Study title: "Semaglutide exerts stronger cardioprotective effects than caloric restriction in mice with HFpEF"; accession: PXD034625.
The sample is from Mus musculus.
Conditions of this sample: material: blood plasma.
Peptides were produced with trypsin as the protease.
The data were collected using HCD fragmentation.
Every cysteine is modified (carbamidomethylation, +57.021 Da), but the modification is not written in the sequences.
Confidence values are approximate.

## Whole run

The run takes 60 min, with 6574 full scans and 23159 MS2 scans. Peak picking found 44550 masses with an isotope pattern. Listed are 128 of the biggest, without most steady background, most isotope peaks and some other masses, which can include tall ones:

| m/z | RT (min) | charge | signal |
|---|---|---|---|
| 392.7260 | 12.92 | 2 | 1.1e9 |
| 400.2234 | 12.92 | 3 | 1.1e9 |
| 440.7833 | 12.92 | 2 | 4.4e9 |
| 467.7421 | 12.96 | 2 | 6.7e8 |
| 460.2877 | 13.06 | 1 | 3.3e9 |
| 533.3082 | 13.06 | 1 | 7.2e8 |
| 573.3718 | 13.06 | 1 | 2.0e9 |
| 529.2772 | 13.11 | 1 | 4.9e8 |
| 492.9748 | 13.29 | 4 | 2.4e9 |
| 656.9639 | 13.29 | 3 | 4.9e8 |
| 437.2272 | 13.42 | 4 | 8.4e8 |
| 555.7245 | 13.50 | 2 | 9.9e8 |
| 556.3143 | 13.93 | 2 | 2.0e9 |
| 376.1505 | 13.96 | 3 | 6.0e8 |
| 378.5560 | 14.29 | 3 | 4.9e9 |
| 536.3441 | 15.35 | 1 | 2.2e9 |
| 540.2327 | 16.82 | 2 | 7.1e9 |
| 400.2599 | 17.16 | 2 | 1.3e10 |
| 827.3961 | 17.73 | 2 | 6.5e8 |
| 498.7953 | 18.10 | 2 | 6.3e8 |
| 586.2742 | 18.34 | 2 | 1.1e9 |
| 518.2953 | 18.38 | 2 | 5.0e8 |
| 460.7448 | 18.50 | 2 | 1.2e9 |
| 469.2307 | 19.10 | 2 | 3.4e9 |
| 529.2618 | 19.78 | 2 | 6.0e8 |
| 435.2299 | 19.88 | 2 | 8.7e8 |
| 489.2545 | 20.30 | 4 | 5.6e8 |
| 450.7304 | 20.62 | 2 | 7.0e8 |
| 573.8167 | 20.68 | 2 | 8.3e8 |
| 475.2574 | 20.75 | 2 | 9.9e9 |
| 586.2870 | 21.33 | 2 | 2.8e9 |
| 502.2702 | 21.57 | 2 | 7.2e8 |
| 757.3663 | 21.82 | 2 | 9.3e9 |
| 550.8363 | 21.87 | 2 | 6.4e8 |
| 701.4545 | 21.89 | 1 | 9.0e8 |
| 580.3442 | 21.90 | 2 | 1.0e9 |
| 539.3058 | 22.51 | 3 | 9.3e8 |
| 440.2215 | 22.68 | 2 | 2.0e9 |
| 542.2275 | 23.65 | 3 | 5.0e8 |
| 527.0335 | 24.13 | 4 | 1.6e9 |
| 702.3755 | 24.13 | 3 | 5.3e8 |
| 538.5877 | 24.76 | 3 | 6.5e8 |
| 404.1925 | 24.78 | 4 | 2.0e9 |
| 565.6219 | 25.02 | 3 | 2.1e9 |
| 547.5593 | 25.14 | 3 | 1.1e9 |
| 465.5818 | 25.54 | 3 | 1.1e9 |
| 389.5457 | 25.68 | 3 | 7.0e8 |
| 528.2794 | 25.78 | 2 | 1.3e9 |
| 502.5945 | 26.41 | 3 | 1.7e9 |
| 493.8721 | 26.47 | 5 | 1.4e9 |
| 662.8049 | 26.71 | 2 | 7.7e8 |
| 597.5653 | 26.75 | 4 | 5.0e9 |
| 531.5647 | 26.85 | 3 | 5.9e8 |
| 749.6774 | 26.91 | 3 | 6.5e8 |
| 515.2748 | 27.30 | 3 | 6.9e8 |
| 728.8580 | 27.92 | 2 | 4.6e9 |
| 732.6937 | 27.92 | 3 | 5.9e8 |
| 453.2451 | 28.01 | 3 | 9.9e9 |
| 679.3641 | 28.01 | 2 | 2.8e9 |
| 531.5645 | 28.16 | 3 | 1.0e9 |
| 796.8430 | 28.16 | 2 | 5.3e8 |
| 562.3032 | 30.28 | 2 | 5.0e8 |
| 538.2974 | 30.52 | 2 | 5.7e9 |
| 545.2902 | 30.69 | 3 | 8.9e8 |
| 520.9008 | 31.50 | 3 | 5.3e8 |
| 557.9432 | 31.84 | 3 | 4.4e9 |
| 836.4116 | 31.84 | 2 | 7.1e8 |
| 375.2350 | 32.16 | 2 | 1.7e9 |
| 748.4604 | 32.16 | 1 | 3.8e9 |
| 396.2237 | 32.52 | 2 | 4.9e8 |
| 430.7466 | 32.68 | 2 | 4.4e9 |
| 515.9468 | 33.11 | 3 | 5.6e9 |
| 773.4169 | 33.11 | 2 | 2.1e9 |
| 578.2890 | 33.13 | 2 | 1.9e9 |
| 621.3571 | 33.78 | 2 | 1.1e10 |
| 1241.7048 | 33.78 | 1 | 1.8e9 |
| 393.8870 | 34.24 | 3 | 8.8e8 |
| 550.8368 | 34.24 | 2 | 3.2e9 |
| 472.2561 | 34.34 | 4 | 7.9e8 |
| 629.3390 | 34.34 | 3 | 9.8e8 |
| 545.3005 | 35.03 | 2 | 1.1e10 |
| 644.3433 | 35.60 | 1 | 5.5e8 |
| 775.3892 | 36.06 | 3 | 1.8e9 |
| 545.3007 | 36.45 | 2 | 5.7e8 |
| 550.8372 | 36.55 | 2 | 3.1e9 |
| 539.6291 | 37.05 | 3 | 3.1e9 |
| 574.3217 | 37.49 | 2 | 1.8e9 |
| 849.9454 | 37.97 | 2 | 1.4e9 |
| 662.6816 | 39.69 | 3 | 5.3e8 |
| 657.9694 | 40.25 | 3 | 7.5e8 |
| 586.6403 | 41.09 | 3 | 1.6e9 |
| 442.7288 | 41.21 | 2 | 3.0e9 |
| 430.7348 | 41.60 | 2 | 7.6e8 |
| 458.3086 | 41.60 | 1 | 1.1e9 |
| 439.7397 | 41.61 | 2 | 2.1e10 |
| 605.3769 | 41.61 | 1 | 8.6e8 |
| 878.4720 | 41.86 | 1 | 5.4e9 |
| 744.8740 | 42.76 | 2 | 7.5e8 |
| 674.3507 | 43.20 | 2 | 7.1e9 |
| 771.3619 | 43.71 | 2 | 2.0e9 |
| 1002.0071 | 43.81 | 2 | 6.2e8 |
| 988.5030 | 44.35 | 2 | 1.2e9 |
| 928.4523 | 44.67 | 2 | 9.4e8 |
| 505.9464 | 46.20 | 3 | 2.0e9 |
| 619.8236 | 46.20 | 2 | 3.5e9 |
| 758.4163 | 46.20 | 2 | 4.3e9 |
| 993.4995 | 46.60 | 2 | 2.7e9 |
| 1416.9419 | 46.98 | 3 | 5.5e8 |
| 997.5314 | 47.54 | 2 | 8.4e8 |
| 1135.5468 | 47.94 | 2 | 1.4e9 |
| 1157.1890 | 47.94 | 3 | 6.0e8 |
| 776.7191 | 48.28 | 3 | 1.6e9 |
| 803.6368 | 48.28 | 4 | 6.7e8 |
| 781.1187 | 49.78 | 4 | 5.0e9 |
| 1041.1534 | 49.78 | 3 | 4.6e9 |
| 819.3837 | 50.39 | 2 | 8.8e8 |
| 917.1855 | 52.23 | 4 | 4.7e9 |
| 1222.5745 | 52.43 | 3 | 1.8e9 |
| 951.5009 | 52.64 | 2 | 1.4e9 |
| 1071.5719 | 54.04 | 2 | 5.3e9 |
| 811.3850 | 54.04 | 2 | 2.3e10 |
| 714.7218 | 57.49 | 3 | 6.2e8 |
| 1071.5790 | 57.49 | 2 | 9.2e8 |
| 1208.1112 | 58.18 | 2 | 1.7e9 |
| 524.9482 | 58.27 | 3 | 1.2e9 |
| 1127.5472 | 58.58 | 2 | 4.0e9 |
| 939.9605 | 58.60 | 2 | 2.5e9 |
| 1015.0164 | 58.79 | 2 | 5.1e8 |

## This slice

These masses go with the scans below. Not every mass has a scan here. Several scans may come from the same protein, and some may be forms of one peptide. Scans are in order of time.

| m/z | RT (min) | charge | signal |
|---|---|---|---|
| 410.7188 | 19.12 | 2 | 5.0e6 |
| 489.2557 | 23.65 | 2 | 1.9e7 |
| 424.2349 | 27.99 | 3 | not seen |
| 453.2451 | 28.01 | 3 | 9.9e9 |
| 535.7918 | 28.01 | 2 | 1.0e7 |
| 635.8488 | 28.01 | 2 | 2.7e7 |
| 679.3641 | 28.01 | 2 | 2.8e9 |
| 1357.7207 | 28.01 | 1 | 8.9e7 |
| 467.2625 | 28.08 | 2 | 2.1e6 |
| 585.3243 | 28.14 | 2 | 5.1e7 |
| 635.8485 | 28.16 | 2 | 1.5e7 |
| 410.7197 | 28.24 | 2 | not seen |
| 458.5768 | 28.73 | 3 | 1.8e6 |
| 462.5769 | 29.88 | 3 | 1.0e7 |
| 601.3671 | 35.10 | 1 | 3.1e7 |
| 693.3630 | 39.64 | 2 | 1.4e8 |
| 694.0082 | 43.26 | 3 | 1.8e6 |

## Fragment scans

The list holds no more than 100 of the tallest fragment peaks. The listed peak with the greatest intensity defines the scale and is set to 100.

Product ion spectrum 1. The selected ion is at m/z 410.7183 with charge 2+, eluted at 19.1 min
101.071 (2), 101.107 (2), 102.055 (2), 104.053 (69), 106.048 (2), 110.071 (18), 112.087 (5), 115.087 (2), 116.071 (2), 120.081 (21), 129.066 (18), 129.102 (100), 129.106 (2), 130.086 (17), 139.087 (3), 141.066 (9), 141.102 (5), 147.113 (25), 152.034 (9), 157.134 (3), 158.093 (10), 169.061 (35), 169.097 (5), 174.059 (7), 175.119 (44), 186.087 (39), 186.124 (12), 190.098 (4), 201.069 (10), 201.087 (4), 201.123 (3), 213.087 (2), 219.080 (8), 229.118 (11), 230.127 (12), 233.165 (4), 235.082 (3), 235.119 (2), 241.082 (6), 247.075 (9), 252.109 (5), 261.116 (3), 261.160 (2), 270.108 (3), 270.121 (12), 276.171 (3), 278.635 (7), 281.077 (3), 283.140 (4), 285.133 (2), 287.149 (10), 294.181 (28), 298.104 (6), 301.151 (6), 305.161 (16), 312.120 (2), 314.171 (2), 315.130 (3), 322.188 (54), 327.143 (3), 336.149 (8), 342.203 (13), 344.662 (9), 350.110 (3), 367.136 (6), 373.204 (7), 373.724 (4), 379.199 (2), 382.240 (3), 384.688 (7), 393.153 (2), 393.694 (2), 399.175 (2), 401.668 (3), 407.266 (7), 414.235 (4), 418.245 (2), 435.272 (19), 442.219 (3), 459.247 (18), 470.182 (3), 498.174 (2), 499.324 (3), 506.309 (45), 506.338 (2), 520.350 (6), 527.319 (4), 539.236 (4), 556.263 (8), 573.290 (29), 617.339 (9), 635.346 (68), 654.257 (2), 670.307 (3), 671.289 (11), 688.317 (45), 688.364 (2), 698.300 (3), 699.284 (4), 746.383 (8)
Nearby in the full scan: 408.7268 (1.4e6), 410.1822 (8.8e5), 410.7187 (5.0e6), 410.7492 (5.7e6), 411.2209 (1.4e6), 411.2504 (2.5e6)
Peptide: GQEAIFR (99%)
Fragment assignments: y5 (635.346) | y2 (322.188) | y4 (506.309) | y1 (175.119) | b2 (186.087) | b2-NH3 (169.061) | imm F (120.081) | y3 (435.272) | y2-NH3 (305.161) | a2 (158.093) | y5-H2O (617.339) | y6-NH3 (746.383) | y6-H2O²⁺ (373.204) | b3-NH3 (298.104) | imm R-NH3 (112.087) | b3 (315.130) | y3-NH3 (418.245) | EAI internal (314.171) | imm Q (101.071) | imm E (102.055)

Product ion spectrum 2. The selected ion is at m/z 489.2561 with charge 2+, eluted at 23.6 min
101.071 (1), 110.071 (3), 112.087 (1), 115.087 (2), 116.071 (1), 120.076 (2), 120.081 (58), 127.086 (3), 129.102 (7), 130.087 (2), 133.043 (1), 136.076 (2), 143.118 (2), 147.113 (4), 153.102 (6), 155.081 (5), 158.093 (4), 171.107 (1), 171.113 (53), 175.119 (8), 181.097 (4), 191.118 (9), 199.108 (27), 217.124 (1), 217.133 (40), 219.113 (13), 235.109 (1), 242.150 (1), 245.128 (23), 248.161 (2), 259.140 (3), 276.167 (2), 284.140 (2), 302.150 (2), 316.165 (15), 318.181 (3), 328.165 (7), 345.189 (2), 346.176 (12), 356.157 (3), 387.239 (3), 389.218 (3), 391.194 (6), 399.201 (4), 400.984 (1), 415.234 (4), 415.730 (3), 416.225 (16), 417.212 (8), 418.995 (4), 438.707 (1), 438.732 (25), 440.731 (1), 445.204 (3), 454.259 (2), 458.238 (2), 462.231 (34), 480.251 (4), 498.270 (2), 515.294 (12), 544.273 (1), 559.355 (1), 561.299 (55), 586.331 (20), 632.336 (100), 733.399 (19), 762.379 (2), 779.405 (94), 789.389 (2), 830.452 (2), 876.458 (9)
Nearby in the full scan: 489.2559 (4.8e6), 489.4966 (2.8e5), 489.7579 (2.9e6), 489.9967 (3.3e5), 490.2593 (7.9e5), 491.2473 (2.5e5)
Peptide: TPFAVAS[+27.9949]TR (90%)
Fragment assignments: y6 (632.336) | y7 (779.405) | imm F (120.081) | y5 (561.299) | a2 (171.113) | PF-CO internal (217.133) | y4 (462.231) | b2 (199.108) | y8²⁺ (438.732) | PF internal (245.128) | PFA internal (316.165) | FA internal (219.113) | b3 (346.176) | FA-CO internal (191.118) | y8 (876.458) | b4 (417.212) | y1 (175.119) | b3-H2O (328.165) | y3 (391.194) | b4-H2O (399.201) | PFAV internal (415.234) | b2-H2O (181.097) | precursor-H2O²⁺ (480.251) | y1-NH3 (158.093) | y4-NH3 (445.204) | a4 (389.218) | a3 (318.181) | y2-NH3 (259.140) | y7-NH3 (762.379) | y2 (276.167) | b5-H2O (498.270) | imm R-NH3 (112.087) | AVA internal (242.150) | y5-NH3 (544.273)

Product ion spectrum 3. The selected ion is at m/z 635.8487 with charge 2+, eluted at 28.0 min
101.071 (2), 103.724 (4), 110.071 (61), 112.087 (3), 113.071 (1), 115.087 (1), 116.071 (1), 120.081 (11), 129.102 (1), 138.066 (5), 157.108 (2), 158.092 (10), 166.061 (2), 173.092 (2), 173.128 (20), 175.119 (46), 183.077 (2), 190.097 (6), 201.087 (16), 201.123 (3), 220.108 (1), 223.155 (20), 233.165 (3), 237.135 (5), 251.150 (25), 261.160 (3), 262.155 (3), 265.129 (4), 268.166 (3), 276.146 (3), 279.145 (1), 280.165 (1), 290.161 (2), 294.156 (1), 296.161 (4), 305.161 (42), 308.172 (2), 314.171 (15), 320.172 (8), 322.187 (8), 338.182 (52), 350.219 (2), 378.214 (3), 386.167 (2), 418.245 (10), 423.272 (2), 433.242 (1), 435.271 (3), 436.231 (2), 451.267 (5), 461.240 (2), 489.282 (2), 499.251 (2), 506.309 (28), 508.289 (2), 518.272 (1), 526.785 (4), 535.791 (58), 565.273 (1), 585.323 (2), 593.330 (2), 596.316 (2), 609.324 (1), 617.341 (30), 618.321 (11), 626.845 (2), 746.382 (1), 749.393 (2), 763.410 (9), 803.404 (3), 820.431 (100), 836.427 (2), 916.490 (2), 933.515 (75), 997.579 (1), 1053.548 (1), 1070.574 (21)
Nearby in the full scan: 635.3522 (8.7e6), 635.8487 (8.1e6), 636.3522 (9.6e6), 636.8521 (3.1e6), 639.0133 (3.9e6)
Against scan 1, the neutral mass is about 450.26 Da heavier. The peaks in common include that scan's y1, y2, y3 and y4.
Peptide: TVHLGQEAIFR (99%)
Fragment assignments: y7 (820.431) | y8 (933.515) | imm H (110.071) | y9²⁺ (535.791) | b3 (338.182) | y1 (175.119) | y2-NH3 (305.161) | y5-H2O (617.341) | y4 (506.309) | HL internal (251.150) | y9 (1070.574) | a2 (173.128) | HL-CO internal (223.155) | EA internal (201.087) | EAI internal (314.171) | y5-NH3 (618.321) | imm F (120.081) | y3-NH3 (418.245) | y1-NH3 (158.092) | y6 (763.410) | b3-H2O (320.172) | y2 (322.187) | b4 (451.267) | VH internal (237.135) | y9-H2O²⁺ (526.785) | EAI-H2O internal (296.161) | y3 (435.271) | IF internal (261.160) | imm R-NH3 (112.087) | b2 (201.123) | y7-NH3 (803.404) | IF-CO internal (233.165) | b8 (836.427) | y10²⁺ (585.323) | EA-CO internal (173.092) | a4 (423.272) | GQEA internal (386.167) | HLGQ internal (436.231) | HLG internal (308.172) | EA-H2O internal (183.077) | imm Q (101.071) | EAIF internal (461.240) | y8-NH3 (916.490) | VHL internal (350.219) | y1-H2O (157.108) | precursor-H2O²⁺ (626.845) | b5 (508.289) | y4-NH3 (489.282) | y6-NH3 (746.382) | y9-NH3 (1053.548)

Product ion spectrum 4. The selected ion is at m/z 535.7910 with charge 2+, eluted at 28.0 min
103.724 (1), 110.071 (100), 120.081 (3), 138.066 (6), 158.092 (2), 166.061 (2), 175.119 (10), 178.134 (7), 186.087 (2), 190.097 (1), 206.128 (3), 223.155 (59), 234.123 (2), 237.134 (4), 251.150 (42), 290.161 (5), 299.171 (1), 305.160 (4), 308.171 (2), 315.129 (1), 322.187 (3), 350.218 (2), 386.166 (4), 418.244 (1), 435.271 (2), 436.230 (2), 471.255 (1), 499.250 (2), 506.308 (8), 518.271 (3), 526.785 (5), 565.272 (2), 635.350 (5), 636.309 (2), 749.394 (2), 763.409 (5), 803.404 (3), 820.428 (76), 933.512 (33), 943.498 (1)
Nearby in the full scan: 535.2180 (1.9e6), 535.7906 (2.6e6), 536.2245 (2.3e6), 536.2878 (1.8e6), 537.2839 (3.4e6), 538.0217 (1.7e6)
Relative to scan 3, the neutral mass is about 200.12 Da lighter. Shared peaks include scan 3's y1, y2, y3, y4, y6, y7 and y8. Shifted by that mass: scan 3's b4 to 251.150 (b2 here), b5 to 308.171 (b3 here), b8 to 636.309 (b6 here).
Peptide: HLGQEAIFR (99%)
Fragment assignments: imm H (110.071) | y7 (820.428) | a2 (223.155) | b2 (251.150) | y8 (933.512) | y1 (175.119) | y4 (506.308) | precursor-H2O²⁺ (526.785) | b3-H2O (290.161) | y5 (635.350) | y6 (763.409) | y2-NH3 (305.160) | GQEA internal (386.166) | y2 (322.187) | imm F (120.081) | y7-NH3 (803.404) | b6 (636.309) | b4 (436.230) | y1-NH3 (158.092) | b7 (749.394) | GQ internal (186.087) | b3 (308.171) | y3 (435.271) | b5 (565.272) | GQE internal (315.129) | y3-NH3 (418.244) | LGQ internal (299.171)

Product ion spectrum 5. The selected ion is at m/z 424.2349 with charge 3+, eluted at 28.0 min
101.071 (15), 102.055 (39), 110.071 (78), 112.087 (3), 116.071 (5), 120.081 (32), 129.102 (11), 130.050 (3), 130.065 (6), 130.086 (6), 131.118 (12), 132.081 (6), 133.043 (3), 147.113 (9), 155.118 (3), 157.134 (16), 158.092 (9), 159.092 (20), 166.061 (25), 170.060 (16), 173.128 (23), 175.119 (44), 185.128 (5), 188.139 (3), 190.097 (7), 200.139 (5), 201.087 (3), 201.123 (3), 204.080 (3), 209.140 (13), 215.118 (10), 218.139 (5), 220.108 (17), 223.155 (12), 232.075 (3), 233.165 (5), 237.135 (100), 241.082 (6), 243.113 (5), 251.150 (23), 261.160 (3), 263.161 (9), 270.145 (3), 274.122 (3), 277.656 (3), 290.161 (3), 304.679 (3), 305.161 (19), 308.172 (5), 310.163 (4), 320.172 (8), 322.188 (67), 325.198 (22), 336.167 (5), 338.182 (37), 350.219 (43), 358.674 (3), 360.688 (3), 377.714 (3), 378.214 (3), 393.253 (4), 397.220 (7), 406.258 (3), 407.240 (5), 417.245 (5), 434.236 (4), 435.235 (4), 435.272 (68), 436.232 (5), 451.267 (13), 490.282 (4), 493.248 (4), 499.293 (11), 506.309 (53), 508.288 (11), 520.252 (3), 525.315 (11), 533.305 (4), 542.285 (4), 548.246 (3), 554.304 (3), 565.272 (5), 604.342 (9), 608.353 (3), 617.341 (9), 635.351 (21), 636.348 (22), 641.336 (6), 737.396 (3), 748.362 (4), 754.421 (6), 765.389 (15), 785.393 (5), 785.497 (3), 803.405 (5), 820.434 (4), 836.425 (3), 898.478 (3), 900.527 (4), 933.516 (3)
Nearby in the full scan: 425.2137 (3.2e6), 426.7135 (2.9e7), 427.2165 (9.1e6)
Same neutral mass as scan 3, in a different charge state and at about the same time. Shared peaks include scan 3's b5, b8, y1, y2, y3, y4, y7 and y8.
Peptide: TVHLGQEAIFR (99%)
Fragment assignments: VH internal (237.135) | imm H (110.071) | y3 (435.272) | y2 (322.188) | y4 (506.309) | y1 (175.119) | VHL internal (350.219) | imm E (102.055) | b3 (338.182) | imm F (120.081) | HL internal (251.150) | a2 (173.128) | b6 (636.348) | y5 (635.351) | y2-NH3 (305.161) | AI-CO internal (157.134) | imm Q (101.071) | b7 (765.389) | VH-CO internal (209.140) | b4 (451.267) | HL-CO internal (223.155) | b5 (508.288) | y1-NH3 (158.092) | y5-H2O (617.341) | b3-H2O (320.172) | HLGQ internal (436.232) | y7-NH3 (803.405) | y3²⁺ (218.139) | VHLG internal (407.240) | AI internal (185.128) | HLG internal (308.172) | IF-CO internal (233.165) | b7-NH3 (748.362) | b5-H2O (490.282) | y7 (820.434) | b6-NH3²⁺ (310.163) | b2 (201.123) | a6 (608.353) | y8 (933.516) | IF internal (261.160) | b8 (836.425) | EA internal (201.087) | a7 (737.396) | imm R-NH3 (112.087)

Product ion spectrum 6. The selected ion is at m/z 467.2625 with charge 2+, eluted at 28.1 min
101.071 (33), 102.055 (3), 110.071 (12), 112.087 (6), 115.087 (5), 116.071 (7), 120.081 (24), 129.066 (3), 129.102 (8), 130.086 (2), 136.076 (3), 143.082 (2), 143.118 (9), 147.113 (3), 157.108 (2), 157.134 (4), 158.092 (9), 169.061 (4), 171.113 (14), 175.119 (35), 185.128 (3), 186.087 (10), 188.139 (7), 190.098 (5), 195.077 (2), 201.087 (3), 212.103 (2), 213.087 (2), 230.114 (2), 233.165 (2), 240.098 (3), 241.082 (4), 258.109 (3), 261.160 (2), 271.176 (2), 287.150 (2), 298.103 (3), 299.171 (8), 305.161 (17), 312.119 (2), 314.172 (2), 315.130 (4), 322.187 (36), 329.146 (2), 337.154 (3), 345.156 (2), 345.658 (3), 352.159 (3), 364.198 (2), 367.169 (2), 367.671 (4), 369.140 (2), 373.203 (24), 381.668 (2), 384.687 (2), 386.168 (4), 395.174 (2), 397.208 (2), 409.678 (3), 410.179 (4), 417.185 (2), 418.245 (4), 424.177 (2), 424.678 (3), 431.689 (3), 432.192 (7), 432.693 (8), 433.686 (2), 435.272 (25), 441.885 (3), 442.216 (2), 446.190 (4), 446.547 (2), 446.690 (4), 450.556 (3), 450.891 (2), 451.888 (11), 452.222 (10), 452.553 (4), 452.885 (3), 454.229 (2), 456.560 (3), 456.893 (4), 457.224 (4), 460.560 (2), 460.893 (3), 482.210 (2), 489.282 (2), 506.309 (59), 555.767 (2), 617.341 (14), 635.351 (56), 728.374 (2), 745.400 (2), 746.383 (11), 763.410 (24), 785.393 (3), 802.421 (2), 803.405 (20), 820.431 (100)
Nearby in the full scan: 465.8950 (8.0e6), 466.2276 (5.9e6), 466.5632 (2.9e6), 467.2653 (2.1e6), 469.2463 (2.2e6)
Against scan 1, the neutral mass is about 113.09 Da heavier. Recurring here: that scan's y1, y2, y3, y4 and y5. Shifted by that mass: that scan's b2 to 299.171 (b3 here).
Peptide: LGQEAIFR (99%)
Fragment assignments: y7 (820.431) | y4 (506.309) | y5 (635.351) | y2 (322.187) | y1 (175.119) | imm Q (101.071) | y3 (435.272) | y6-H2O²⁺ (373.203) | y6 (763.410) | imm F (120.081) | y7-NH3 (803.405) | y2-NH3 (305.161) | y5-H2O (617.341) | b2 (171.113) | y6-NH3 (746.383) | GQ internal (186.087) | a2 (143.118) | y1-NH3 (158.092) | b3 (299.171) | imm R-NH3 (112.087) | AI-CO internal (157.134) | GQEA internal (386.168) | GQE internal (315.130) | y3-NH3 (418.245) | EA internal (201.087) | QE internal (258.109) | AI internal (185.128) | QE-H2O internal (240.098) | imm E (102.055) | QEA internal (329.146) | a3 (271.176) | IF internal (261.160) | y7-H2O (802.421) | y6-H2O (745.400) | QE-CO internal (230.114) | y1-H2O (157.108) | EAI internal (314.172) | y4-NH3 (489.282) | IF-CO internal (233.165)

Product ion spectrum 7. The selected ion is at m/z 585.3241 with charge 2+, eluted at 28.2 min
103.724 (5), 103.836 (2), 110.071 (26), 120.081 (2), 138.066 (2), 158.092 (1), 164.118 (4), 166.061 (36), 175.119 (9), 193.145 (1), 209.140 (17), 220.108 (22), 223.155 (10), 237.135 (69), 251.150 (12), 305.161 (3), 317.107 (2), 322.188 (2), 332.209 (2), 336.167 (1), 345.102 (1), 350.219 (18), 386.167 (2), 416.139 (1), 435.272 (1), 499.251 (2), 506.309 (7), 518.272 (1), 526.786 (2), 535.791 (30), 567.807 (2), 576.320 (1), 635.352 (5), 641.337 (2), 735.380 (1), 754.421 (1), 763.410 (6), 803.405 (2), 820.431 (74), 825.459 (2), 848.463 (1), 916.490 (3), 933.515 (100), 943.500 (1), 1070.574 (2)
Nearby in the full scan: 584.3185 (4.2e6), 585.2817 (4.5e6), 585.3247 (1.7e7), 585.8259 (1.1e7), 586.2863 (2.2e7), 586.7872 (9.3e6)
Compared with scan 4, this peptide measures about 99.07 Da heavier. Recurring here: that scan's y1, y2, y3, y4, y5, y6, y7 and y8. Shifted by that mass: scan 4's b2 to 350.219 (b3 here), b6 to 735.380 (b7 here), b7 to 848.463 (b8 here).
Peptide: VHLGQEAIFR (99%)
Fragment assignments: y8 (933.515) | y7 (820.431) | b2 (237.135) | y9²⁺ (535.791) | imm H (110.071) | b3 (350.219) | a2 (209.140) | HL internal (251.150) | HL-CO internal (223.155) | y1 (175.119) | y4 (506.309) | y6 (763.410) | y5 (635.352) | y8-NH3 (916.490) | y2-NH3 (305.161) | y2 (322.188) | y7-NH3 (803.405) | y9-H2O²⁺ (526.786) | y9 (1070.574) | imm F (120.081) | GQEA internal (386.167) | b3-H2O (332.209) | b7 (735.380) | precursor-H2O²⁺ (576.320) | y3 (435.272) | y1-NH3 (158.092) | b5-NH3 (518.272) | b8 (848.463)

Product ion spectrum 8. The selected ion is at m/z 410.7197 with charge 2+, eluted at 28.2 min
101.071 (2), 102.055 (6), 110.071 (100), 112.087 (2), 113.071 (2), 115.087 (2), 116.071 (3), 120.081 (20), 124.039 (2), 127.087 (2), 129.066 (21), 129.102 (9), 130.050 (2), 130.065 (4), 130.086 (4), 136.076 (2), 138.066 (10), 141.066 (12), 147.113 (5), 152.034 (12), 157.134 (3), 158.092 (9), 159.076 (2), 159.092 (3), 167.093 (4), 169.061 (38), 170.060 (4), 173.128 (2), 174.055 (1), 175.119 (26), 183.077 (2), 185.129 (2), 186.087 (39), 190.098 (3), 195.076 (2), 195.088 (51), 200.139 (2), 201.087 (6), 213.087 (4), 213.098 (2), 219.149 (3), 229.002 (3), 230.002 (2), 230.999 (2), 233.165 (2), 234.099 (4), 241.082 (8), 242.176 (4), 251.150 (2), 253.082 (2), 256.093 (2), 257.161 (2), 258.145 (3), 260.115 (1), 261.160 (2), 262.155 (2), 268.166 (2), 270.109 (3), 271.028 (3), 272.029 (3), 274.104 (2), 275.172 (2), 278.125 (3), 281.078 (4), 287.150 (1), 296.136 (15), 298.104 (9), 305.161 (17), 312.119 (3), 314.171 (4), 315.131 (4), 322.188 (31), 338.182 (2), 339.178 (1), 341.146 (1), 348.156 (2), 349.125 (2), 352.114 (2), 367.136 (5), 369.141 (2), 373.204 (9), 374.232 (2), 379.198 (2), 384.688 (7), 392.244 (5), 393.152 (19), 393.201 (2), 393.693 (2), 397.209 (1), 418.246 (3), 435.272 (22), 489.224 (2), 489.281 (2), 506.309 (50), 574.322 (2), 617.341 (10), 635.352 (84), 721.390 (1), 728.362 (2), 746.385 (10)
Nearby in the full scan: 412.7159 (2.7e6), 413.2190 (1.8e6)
The same precursor as scan 1, but 9 min later. Shared peaks include that scan's b2, b3, y1, y2, y3, y4 and y5.
Peptide: GQEAIFR (99%)
Fragment assignments: y5 (635.352) | y4 (506.309) | b2 (186.087) | b2-NH3 (169.061) | y2 (322.188) | y1 (175.119) | y3 (435.272) | imm F (120.081) | y2-NH3 (305.161) | y5-H2O (617.341) | y6-NH3 (746.385) | y6-H2O²⁺ (373.204) | a2 (158.092) | b3-NH3 (298.104) | imm E (102.055) | EA internal (201.087) | EAI internal (314.171) | b3 (315.131) | AI-CO internal (157.134) | y3-NH3 (418.246) | IF-CO internal (233.165) | AI internal (185.129) | imm Q (101.071) | imm R-NH3 (112.087) | y4-NH3 (489.281) | IF internal (261.160) | b4-NH3 (369.141) | EA-H2O internal (183.077)

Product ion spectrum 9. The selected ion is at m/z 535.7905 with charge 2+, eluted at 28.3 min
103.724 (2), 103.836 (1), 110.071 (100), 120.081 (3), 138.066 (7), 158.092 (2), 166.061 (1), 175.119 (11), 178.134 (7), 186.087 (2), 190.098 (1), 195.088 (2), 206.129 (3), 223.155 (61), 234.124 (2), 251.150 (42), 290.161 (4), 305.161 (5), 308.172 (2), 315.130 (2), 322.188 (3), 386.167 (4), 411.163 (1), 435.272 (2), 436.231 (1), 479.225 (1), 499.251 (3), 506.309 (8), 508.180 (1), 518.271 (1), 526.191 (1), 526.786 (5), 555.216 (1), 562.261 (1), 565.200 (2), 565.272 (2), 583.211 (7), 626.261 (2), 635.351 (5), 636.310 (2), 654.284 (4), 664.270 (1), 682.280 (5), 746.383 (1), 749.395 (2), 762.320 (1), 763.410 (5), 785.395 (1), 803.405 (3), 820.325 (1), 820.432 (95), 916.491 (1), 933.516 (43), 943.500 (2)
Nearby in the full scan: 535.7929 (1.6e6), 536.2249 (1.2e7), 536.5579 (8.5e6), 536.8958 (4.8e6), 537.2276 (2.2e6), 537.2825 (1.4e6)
Same precursor as scan 4 and at about the same time. Recurring here: scan 4's y1, y2, y3, y4, y5, y6, y7 and y8.
Peptide: HLGQEAIFR (99%)
Fragment assignments: imm H (110.071) | y7 (820.432) | a2 (223.155) | y8 (933.516) | b2 (251.150) | y1 (175.119) | y4 (506.309) | y6 (763.410) | y5 (635.351) | precursor-H2O²⁺ (526.786) | y2-NH3 (305.161) | GQEA internal (386.167) | b3-H2O (290.161) | y2 (322.188) | y7-NH3 (803.405) | imm F (120.081) | b6 (636.310) | GQ internal (186.087) | y3 (435.272) | b7 (749.395) | b3 (308.172) | y1-NH3 (158.092) | GQE internal (315.130) | b5 (565.272) | b4 (436.231) | y8-NH3 (916.491) | y6-NH3 (746.383)

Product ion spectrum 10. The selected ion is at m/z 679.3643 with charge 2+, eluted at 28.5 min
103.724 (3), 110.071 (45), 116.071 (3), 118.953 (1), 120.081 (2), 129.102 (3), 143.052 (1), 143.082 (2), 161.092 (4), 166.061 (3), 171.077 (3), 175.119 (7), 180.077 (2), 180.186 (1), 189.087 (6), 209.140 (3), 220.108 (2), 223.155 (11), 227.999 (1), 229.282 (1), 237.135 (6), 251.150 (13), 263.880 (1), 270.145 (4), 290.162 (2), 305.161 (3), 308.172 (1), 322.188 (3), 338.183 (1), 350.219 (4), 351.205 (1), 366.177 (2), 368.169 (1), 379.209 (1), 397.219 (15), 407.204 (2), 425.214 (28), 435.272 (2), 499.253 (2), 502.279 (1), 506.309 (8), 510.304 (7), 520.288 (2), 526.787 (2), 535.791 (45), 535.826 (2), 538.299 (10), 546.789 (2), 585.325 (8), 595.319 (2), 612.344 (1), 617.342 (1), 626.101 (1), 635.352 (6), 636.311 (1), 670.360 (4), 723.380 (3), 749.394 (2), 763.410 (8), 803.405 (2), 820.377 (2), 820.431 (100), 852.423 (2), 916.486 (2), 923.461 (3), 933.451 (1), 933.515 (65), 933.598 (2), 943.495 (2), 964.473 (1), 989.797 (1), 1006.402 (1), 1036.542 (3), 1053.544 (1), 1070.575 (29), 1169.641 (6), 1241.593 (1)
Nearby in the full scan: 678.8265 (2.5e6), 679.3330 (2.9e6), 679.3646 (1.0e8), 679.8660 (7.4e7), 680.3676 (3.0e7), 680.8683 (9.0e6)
Relative to scan 5, the neutral mass is about 87.03 Da heavier. The peaks in common include scan 5's y1, y2, y3, y4, y5, y7 and y8. Moved by the same mass: that scan's b3 to 425.214 (b4 here), b4 to 538.299 (b5 here), b5 to 595.319 (b6 here), b6 to 723.380 (b7 here), b7 to 852.423 (b8 here).
Peptide: STVHLGQEAIFR (99%)
Fragment assignments: y7 (820.431) | y8 (933.515) | imm H (110.071) | y9²⁺ (535.791) | y9 (1070.575) | b4 (425.214) | a4 (397.219) | HL internal (251.150) | HL-CO internal (223.155) | b5 (538.299) | y6 (763.410) | y10²⁺ (585.325) | y4 (506.309) | a5 (510.304) | y1 (175.119) | VH internal (237.135) | y10 (1169.641) | y5 (635.352) | b2 (189.087) | b3-H2O (270.145) | VHL internal (350.219) | a2 (161.092) | precursor-H2O²⁺ (670.360) | y2 (322.188) | b7 (723.380) | y2-NH3 (305.161) | VH-CO internal (209.140) | b2-H2O (171.077) | b9 (923.461) | b10 (1036.542) | y7-NH3 (803.405) | y9-H2O²⁺ (526.787) | imm F (120.081) | b4-H2O (407.204) | b5-H2O (520.288) | b6 (595.319) | b8 (852.423) | y3 (435.272) | y8-NH3 (916.486) | TVH internal (338.183) | y9-NH3 (1053.544) | y5-H2O (617.342) | HLG internal (308.172)

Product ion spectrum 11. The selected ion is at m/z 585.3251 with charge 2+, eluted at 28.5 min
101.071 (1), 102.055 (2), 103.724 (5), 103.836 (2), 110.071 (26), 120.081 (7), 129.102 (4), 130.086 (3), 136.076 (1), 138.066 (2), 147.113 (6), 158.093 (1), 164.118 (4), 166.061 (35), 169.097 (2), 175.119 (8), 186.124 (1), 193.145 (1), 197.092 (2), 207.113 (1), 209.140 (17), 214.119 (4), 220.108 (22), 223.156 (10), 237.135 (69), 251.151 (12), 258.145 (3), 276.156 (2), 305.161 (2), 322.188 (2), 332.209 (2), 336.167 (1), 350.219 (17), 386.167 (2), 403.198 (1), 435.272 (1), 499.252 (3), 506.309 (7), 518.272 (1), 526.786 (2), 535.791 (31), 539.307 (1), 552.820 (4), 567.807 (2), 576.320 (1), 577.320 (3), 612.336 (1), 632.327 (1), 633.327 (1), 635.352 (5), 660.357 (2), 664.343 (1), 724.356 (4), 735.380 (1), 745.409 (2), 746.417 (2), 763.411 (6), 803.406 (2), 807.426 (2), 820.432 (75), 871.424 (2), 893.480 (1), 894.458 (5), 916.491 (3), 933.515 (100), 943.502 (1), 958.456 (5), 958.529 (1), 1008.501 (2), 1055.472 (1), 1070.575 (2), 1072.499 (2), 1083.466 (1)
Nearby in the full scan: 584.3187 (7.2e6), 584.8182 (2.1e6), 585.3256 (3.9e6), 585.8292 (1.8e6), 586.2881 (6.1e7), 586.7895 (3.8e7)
Same precursor as scan 7 and at about the same time. Shared peaks include scan 7's y3, y4, y5, y6, y7, y8, y9 and y9²⁺.
Peptide: VHLGQEAIFR (99%)
Fragment assignments: y8 (933.515) | y7 (820.432) | b2 (237.135) | y9²⁺ (535.791) | imm H (110.071) | b3 (350.219) | a2 (209.140) | HL internal (251.151) | HL-CO internal (223.156) | y1 (175.119) | y4 (506.309) | imm F (120.081) | y6 (763.411) | y5 (635.352) | y8-NH3 (916.491) | y2-NH3 (305.161) | y2 (322.188) | y9-H2O²⁺ (526.786) | y7-NH3 (803.406) | y9 (1070.575) | GQEA internal (386.167) | b3-H2O (332.209) | imm E (102.055) | precursor-H2O²⁺ (576.320) | y3 (435.272) | b7 (735.380) | b5-NH3 (518.272) | imm Q (101.071) | y1-NH3 (158.093) | b6 (664.343)

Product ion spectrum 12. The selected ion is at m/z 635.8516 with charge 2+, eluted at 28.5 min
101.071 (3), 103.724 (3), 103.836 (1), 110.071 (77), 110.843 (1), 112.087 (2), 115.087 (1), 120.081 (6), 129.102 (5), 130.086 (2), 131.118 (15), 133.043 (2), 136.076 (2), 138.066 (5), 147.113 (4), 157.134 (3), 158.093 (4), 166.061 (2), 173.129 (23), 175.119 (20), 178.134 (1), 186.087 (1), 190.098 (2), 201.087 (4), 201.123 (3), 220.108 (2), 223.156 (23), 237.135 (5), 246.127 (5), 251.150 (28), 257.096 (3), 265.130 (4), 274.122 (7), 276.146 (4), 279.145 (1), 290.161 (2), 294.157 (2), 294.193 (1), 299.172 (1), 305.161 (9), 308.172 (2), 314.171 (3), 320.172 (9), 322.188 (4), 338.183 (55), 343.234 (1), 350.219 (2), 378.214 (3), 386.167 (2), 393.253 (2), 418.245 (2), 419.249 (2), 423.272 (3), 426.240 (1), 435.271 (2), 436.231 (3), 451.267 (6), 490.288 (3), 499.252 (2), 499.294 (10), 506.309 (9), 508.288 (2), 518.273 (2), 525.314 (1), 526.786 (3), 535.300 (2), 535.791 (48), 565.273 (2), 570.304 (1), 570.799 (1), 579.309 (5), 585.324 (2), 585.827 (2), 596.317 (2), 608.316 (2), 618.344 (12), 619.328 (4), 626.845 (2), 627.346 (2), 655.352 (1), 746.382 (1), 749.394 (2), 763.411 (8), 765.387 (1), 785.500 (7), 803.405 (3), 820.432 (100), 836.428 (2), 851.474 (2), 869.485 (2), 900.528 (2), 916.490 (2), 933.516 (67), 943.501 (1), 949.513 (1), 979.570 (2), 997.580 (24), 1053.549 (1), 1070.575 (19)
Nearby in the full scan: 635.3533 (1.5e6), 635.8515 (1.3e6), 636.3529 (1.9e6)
The same neutral mass as scan 5, in a different charge state. The peaks in common include that scan's b7, b8, y1, y2, y3, y4, y7 and y8.
Peptide: TVHLGQEAIFR (99%)
Fragment assignments: y7 (820.432) | imm H (110.071) | y8 (933.516) | b3 (338.183) | y9²⁺ (535.791) | HL internal (251.150) | HL-CO internal (223.156) | a2 (173.129) | y1 (175.119) | y9 (1070.575) | y4 (506.309) | y2-NH3 (305.161) | b3-H2O (320.172) | y6 (763.411) | imm F (120.081) | b4 (451.267) | VH internal (237.135) | y2 (322.188) | y1-NH3 (158.093) | EA internal (201.087) | HLGQ internal (436.231) | y9-H2O²⁺ (526.786) | y7-NH3 (803.405) | imm Q (101.071) | b2 (201.123) | a4 (423.272) | EAI internal (314.171) | VHL internal (350.219) | b5 (508.288) | y3 (435.271) | b8 (836.428) | GQEA internal (386.167) | y10²⁺+i (585.827) | precursor-H2O²⁺+i (627.346) | y8-NH3 (916.490) | precursor-H2O²⁺ (626.845) | imm R-NH3 (112.087) | y3-NH3 (418.245) | HLG internal (308.172) | y10²⁺ (585.324) | LGQ internal (299.172) | y9-NH3 (1053.549) | b7 (765.387) | GQ internal (186.087) | b9 (949.513) | y6-NH3 (746.382)

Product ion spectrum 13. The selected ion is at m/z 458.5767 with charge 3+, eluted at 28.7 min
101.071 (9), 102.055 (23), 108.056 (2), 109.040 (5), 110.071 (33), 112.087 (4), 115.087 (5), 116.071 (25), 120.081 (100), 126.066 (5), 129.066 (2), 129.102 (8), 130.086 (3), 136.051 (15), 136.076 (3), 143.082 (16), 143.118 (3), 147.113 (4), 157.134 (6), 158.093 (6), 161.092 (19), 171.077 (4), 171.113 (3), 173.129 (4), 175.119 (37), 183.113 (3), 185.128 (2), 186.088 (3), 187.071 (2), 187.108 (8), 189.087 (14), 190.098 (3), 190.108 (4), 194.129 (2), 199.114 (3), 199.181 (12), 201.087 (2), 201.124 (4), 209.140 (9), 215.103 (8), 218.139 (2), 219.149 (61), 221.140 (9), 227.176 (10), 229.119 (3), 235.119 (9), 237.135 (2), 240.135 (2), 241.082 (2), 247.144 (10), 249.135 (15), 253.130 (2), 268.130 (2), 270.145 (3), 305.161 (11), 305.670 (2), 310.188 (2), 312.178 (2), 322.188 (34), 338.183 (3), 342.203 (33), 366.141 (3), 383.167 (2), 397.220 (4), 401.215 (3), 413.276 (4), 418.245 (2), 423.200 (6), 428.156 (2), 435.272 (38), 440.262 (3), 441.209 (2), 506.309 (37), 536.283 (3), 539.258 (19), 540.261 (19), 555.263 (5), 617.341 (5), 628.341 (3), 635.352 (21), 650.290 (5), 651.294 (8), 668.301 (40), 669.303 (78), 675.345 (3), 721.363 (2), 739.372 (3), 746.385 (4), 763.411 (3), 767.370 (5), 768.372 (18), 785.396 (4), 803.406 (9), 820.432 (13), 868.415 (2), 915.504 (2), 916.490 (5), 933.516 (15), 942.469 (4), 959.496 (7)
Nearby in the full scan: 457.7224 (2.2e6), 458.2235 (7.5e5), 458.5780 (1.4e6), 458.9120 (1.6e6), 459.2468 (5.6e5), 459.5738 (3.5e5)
Compared with scan 10, the neutral mass is about 15.99 Da heavier. Shared peaks include that scan's y1, y2, y3, y4, y5, y6, y7 and y8. Shifted by that mass: that scan's b4 to 441.209, b7 to 739.372, b8 to 868.415.
Peptide: STVH[+15.9949]LGQEAIFR (75%); anything else (25%)
Fragment assignments: imm F (120.081) | y3 (435.272) | y4 (506.309) | y1 (175.119) | y2 (322.188) | imm H (110.071) | imm E (102.055) | y5 (635.352) | a2 (161.092) | y8 (933.516) | b2 (189.087) | y7 (820.432) | y2-NH3 (305.161) | imm Q (101.071) | y7-NH3 (803.406) | y1-NH3 (158.093) | AI-CO internal (157.134) | b4-H2O (423.200) | y5-H2O (617.341) | y8-NH3 (916.490) | y6-NH3 (746.385) | TV-CO internal (173.129) | b2-H2O (171.077) | imm R-NH3 (112.087) | TV internal (201.124) | TV-H2O internal (183.113) | b3-H2O (270.145) | b7 (739.372) | LG internal (171.113) | b5-H2O (536.283) | y6 (763.411) | GQ internal (186.088) | LG-CO internal (143.118) | b8 (868.415) | y3-NH3 (418.245) | b4 (441.209) | y8-H2O (915.504) | AI internal (185.128) | b7-H2O (721.363) | EA internal (201.087) | y3²⁺ (218.139) | VH[+15.9949] internal (253.130)

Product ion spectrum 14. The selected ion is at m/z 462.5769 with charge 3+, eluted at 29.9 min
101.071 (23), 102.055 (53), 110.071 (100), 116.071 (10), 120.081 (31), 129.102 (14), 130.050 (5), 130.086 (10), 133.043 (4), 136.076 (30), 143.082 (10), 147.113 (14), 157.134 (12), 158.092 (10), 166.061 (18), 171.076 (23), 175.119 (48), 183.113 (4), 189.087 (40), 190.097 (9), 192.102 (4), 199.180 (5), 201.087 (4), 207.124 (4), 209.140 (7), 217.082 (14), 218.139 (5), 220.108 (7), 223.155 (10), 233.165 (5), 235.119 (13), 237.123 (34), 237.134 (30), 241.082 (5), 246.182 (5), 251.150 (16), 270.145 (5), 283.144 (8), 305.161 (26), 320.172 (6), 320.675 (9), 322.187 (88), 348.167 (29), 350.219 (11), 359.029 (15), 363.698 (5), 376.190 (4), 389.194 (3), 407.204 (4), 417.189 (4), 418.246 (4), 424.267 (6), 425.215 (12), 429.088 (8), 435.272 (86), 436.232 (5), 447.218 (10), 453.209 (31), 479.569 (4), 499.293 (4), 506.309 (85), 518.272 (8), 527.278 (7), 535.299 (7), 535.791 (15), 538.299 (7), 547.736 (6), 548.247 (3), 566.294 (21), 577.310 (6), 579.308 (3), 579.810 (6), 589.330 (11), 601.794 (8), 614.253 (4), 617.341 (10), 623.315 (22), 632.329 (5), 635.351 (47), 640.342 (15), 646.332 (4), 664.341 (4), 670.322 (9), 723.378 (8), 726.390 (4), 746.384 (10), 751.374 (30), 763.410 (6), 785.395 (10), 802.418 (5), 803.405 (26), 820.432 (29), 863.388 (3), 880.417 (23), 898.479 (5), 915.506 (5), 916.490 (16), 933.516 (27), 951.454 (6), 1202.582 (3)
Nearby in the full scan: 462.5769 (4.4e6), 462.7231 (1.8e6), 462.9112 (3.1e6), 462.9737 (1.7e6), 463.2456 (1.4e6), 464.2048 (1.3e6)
Compared with scan 10, the neutral mass is about 27.99 Da heavier. Shared peaks include scan 10's y2, y3, y4, y5, y6, y7, y8 and y9²⁺. Moved by the same mass: scan 10's b2 to 217.082, b4 to 453.209, b5 to 566.294, b6 to 623.315, b7 to 751.374.
Peptide: [+27.9949]-STVHLGQEAIFR (70%); S[+27.9949]TVHLGQEAIFR (10%); ST[+27.9949]VHLGQEAIFR (5%); anything else (15%)
Fragment assignments (first sequence): imm H (110.071) | y2 (322.187) | y3 (435.272) | y4 (506.309) | imm E (102.055) | y1 (175.119) | y5 (635.351) | a2 (189.087) | imm F (120.081) | b4 (453.209) | b7 (751.374) | VH internal (237.134) | y7 (820.432) | y8 (933.516) | y7-NH3 (803.405) | y2-NH3 (305.161) | b8 (880.417) | imm Q (101.071) | b6 (623.315) | b5 (566.294) | y8-NH3 (916.490) | HL internal (251.150) | y9²⁺ (535.791) | b2 (217.082) | a4 (425.215) | VHL internal (350.219) | y5-H2O (617.341) | y1-NH3 (158.092) | y6-NH3 (746.384) | HL-CO internal (223.155) | a7 (723.378) | a5 (538.299) | VH-CO internal (209.140) | y9-NH3²⁺ (527.278) | b9 (951.454) | y6 (763.410) | y8-H2O (915.506) | y3²⁺ (218.139) | HLGQ internal (436.232) | y7-H2O (802.418) | y3-NH3 (418.246) | EA internal (201.087) | b7²⁺ (376.190) | b8-NH3 (863.388)

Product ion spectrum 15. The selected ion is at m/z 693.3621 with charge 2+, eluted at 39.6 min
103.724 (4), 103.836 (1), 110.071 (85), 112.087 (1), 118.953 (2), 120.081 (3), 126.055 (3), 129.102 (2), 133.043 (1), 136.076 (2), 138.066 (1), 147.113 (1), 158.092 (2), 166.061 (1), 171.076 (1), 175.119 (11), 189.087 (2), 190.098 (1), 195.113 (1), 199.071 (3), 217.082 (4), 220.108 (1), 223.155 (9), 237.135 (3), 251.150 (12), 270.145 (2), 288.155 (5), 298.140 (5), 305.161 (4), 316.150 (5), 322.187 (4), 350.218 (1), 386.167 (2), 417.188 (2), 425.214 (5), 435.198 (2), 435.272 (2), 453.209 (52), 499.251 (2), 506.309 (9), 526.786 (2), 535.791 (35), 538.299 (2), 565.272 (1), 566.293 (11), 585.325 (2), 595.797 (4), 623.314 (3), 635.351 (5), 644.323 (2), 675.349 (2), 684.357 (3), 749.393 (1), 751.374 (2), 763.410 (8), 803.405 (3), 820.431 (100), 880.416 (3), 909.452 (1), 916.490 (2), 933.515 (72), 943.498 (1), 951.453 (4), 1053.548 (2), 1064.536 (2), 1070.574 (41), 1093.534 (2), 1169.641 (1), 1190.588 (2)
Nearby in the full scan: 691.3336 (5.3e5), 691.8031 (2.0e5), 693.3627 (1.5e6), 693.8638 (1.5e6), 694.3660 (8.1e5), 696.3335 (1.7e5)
Relative to scan 10, the neutral mass is about 28.00 Da heavier. The peaks in common include scan 10's y5, y6, y7, y8, y9, y9²⁺, y10 and y10²⁺. Moved by the same mass: scan 10's b2 to 217.082, b4 to 453.209, b5 to 566.293, b6 to 623.314, b7 to 751.374.
Peptide: [+27.9949]-STVHLGQEAIFR (55%); S[+27.9949]TVHLGQEAIFR (20%); ST[+27.9949]VHLGQEAIFR (15%)
Fragment assignments (first sequence): y7 (820.431) | imm H (110.071) | y8 (933.515) | b4 (453.209) | y9 (1070.574) | y9²⁺ (535.791) | HL internal (251.150) | y1 (175.119) | b5 (566.293) | y4 (506.309) | HL-CO internal (223.155) | y6 (763.410) | b3 (316.150) | y5 (635.351) | a4 (425.214) | b3-H2O (298.140) | a3 (288.155) | b2 (217.082) | b9 (951.453) | y2-NH3 (305.161) | y2 (322.187) | imm F (120.081) | b2-H2O (199.071) | VH internal (237.135) | precursor-H2O²⁺ (684.357) | y7-NH3 (803.405) | b8 (880.416) | b6 (623.314) | b10 (1064.536) | y9-NH3 (1053.548) | y10²⁺ (585.325) | a5 (538.299) | y3 (435.272) | GQEA internal (386.167) | b7 (751.374) | y9-H2O²⁺ (526.786) | b4-H2O (435.198) | y8-NH3 (916.490) | y1-NH3 (158.092) | a2 (189.087) | y10 (1169.641) | VHL internal (350.218) | imm R-NH3 (112.087)

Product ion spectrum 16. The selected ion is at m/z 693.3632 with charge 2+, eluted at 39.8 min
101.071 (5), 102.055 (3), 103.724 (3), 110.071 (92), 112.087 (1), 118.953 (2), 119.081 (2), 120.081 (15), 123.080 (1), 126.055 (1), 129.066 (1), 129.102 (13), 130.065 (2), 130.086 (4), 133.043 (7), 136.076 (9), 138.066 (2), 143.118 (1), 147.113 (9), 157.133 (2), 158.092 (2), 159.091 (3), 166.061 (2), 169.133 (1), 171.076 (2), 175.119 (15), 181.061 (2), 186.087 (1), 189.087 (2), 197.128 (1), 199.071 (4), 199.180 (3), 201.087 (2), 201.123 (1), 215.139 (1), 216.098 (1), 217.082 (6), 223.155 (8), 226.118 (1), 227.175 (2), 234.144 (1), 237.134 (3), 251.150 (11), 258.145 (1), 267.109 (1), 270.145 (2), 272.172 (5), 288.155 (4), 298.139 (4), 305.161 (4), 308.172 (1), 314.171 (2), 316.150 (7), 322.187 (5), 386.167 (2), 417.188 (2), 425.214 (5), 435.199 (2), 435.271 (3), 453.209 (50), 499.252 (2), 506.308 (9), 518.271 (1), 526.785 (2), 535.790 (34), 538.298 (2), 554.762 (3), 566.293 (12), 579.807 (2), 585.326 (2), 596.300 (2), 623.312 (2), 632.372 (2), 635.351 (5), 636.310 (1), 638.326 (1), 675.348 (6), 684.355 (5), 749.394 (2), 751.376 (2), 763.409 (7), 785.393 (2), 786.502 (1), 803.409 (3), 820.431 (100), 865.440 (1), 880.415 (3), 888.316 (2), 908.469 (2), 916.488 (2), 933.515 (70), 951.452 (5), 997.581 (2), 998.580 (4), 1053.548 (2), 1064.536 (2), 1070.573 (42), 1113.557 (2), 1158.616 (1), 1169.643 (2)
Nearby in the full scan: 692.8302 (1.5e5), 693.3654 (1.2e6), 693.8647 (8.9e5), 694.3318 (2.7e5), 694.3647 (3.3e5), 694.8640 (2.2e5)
Relative to scan 10, the neutral mass is about 28.00 Da heavier. Shared peaks include scan 10's y5, y6, y7, y8, y9, y9²⁺, y10 and y10²⁺. Moved by the same mass: that scan's b2 to 217.082, b4 to 453.209, b5 to 566.293, b6 to 623.312, b7 to 751.376.
Peptide: [+27.9949]-STVHLGQEAIFR (50%); S[+27.9949]TVHLGQEAIFR (25%); ST[+27.9949]VHLGQEAIFR (15%)
Fragment assignments (first sequence): y7 (820.431) | imm H (110.071) | y8 (933.515) | b4 (453.209) | y9 (1070.573) | y9²⁺ (535.790) | y1 (175.119) | imm F (120.081) | b5 (566.293) | HL internal (251.150) | y4 (506.308) | HL-CO internal (223.155) | y6 (763.409) | b3 (316.150) | b2 (217.082) | imm Q (101.071) | y5 (635.351) | a4 (425.214) | b9 (951.452) | y2 (322.187) | precursor-H2O²⁺ (684.355) | b3-H2O (298.139) | b2-H2O (199.071) | a3 (288.155) | y2-NH3 (305.161) | imm E (102.055) | b8 (880.415) | VH internal (237.134) | y7-NH3 (803.409) | y3 (435.271) | y10²⁺ (585.326) | y9-H2O²⁺ (526.785) | b7 (751.376) | y1-NH3 (158.092) | y9-NH3 (1053.548) | b4-H2O (435.199) | b10 (1064.536) | b6 (623.312) | EA internal (201.087) | GQEA internal (386.167) | a5 (538.298) | y10 (1169.643) | a2 (189.087) | EAI internal (314.171) | y8-NH3 (916.488) | TV internal (201.123) | GQ internal (186.087) | imm R-NH3 (112.087) | HLG internal (308.172)

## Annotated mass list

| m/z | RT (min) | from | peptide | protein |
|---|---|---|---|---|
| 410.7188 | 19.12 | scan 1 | GQEAIFR | A1bg |
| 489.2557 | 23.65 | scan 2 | TPFAVAS[+27.9949]TR | A1bg |
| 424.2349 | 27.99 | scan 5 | TVHLGQEAIFR | A1bg |
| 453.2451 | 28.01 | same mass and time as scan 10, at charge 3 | STVHLGQEAIFR | A1bg |
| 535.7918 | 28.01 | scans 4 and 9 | HLGQEAIFR | A1bg |
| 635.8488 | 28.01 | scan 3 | TVHLGQEAIFR | A1bg |
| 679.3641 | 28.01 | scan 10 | STVHLGQEAIFR | A1bg |
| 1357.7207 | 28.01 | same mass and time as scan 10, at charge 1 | STVHLGQEAIFR | A1bg |
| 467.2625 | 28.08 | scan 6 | LGQEAIFR | A1bg |
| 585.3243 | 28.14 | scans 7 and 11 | VHLGQEAIFR | A1bg |
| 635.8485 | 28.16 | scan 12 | TVHLGQEAIFR | A1bg |
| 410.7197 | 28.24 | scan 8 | GQEAIFR | A1bg |
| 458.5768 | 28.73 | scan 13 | STVH[+15.9949]LGQEAIFR (uncertain) | A1bg, if the peptide is right |
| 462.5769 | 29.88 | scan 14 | [+27.9949]-STVHLGQEAIFR (site uncertain) | A1bg |
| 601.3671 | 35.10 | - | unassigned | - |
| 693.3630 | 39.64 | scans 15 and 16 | [+27.9949]-STVHLGQEAIFR (site uncertain) | A1bg |
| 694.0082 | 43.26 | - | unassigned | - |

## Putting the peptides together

- Scans 1, 2, 3, 4, 5, 6, 7, 8, 9, 10, 11, 12, 14, 15 and 16: 7 peptides of Alpha-1B-glycoprotein (A1bg, Q19LI2). These scans cover residues 429-440 and 459-467 of its 512 residues. Scan 13 may belong here too.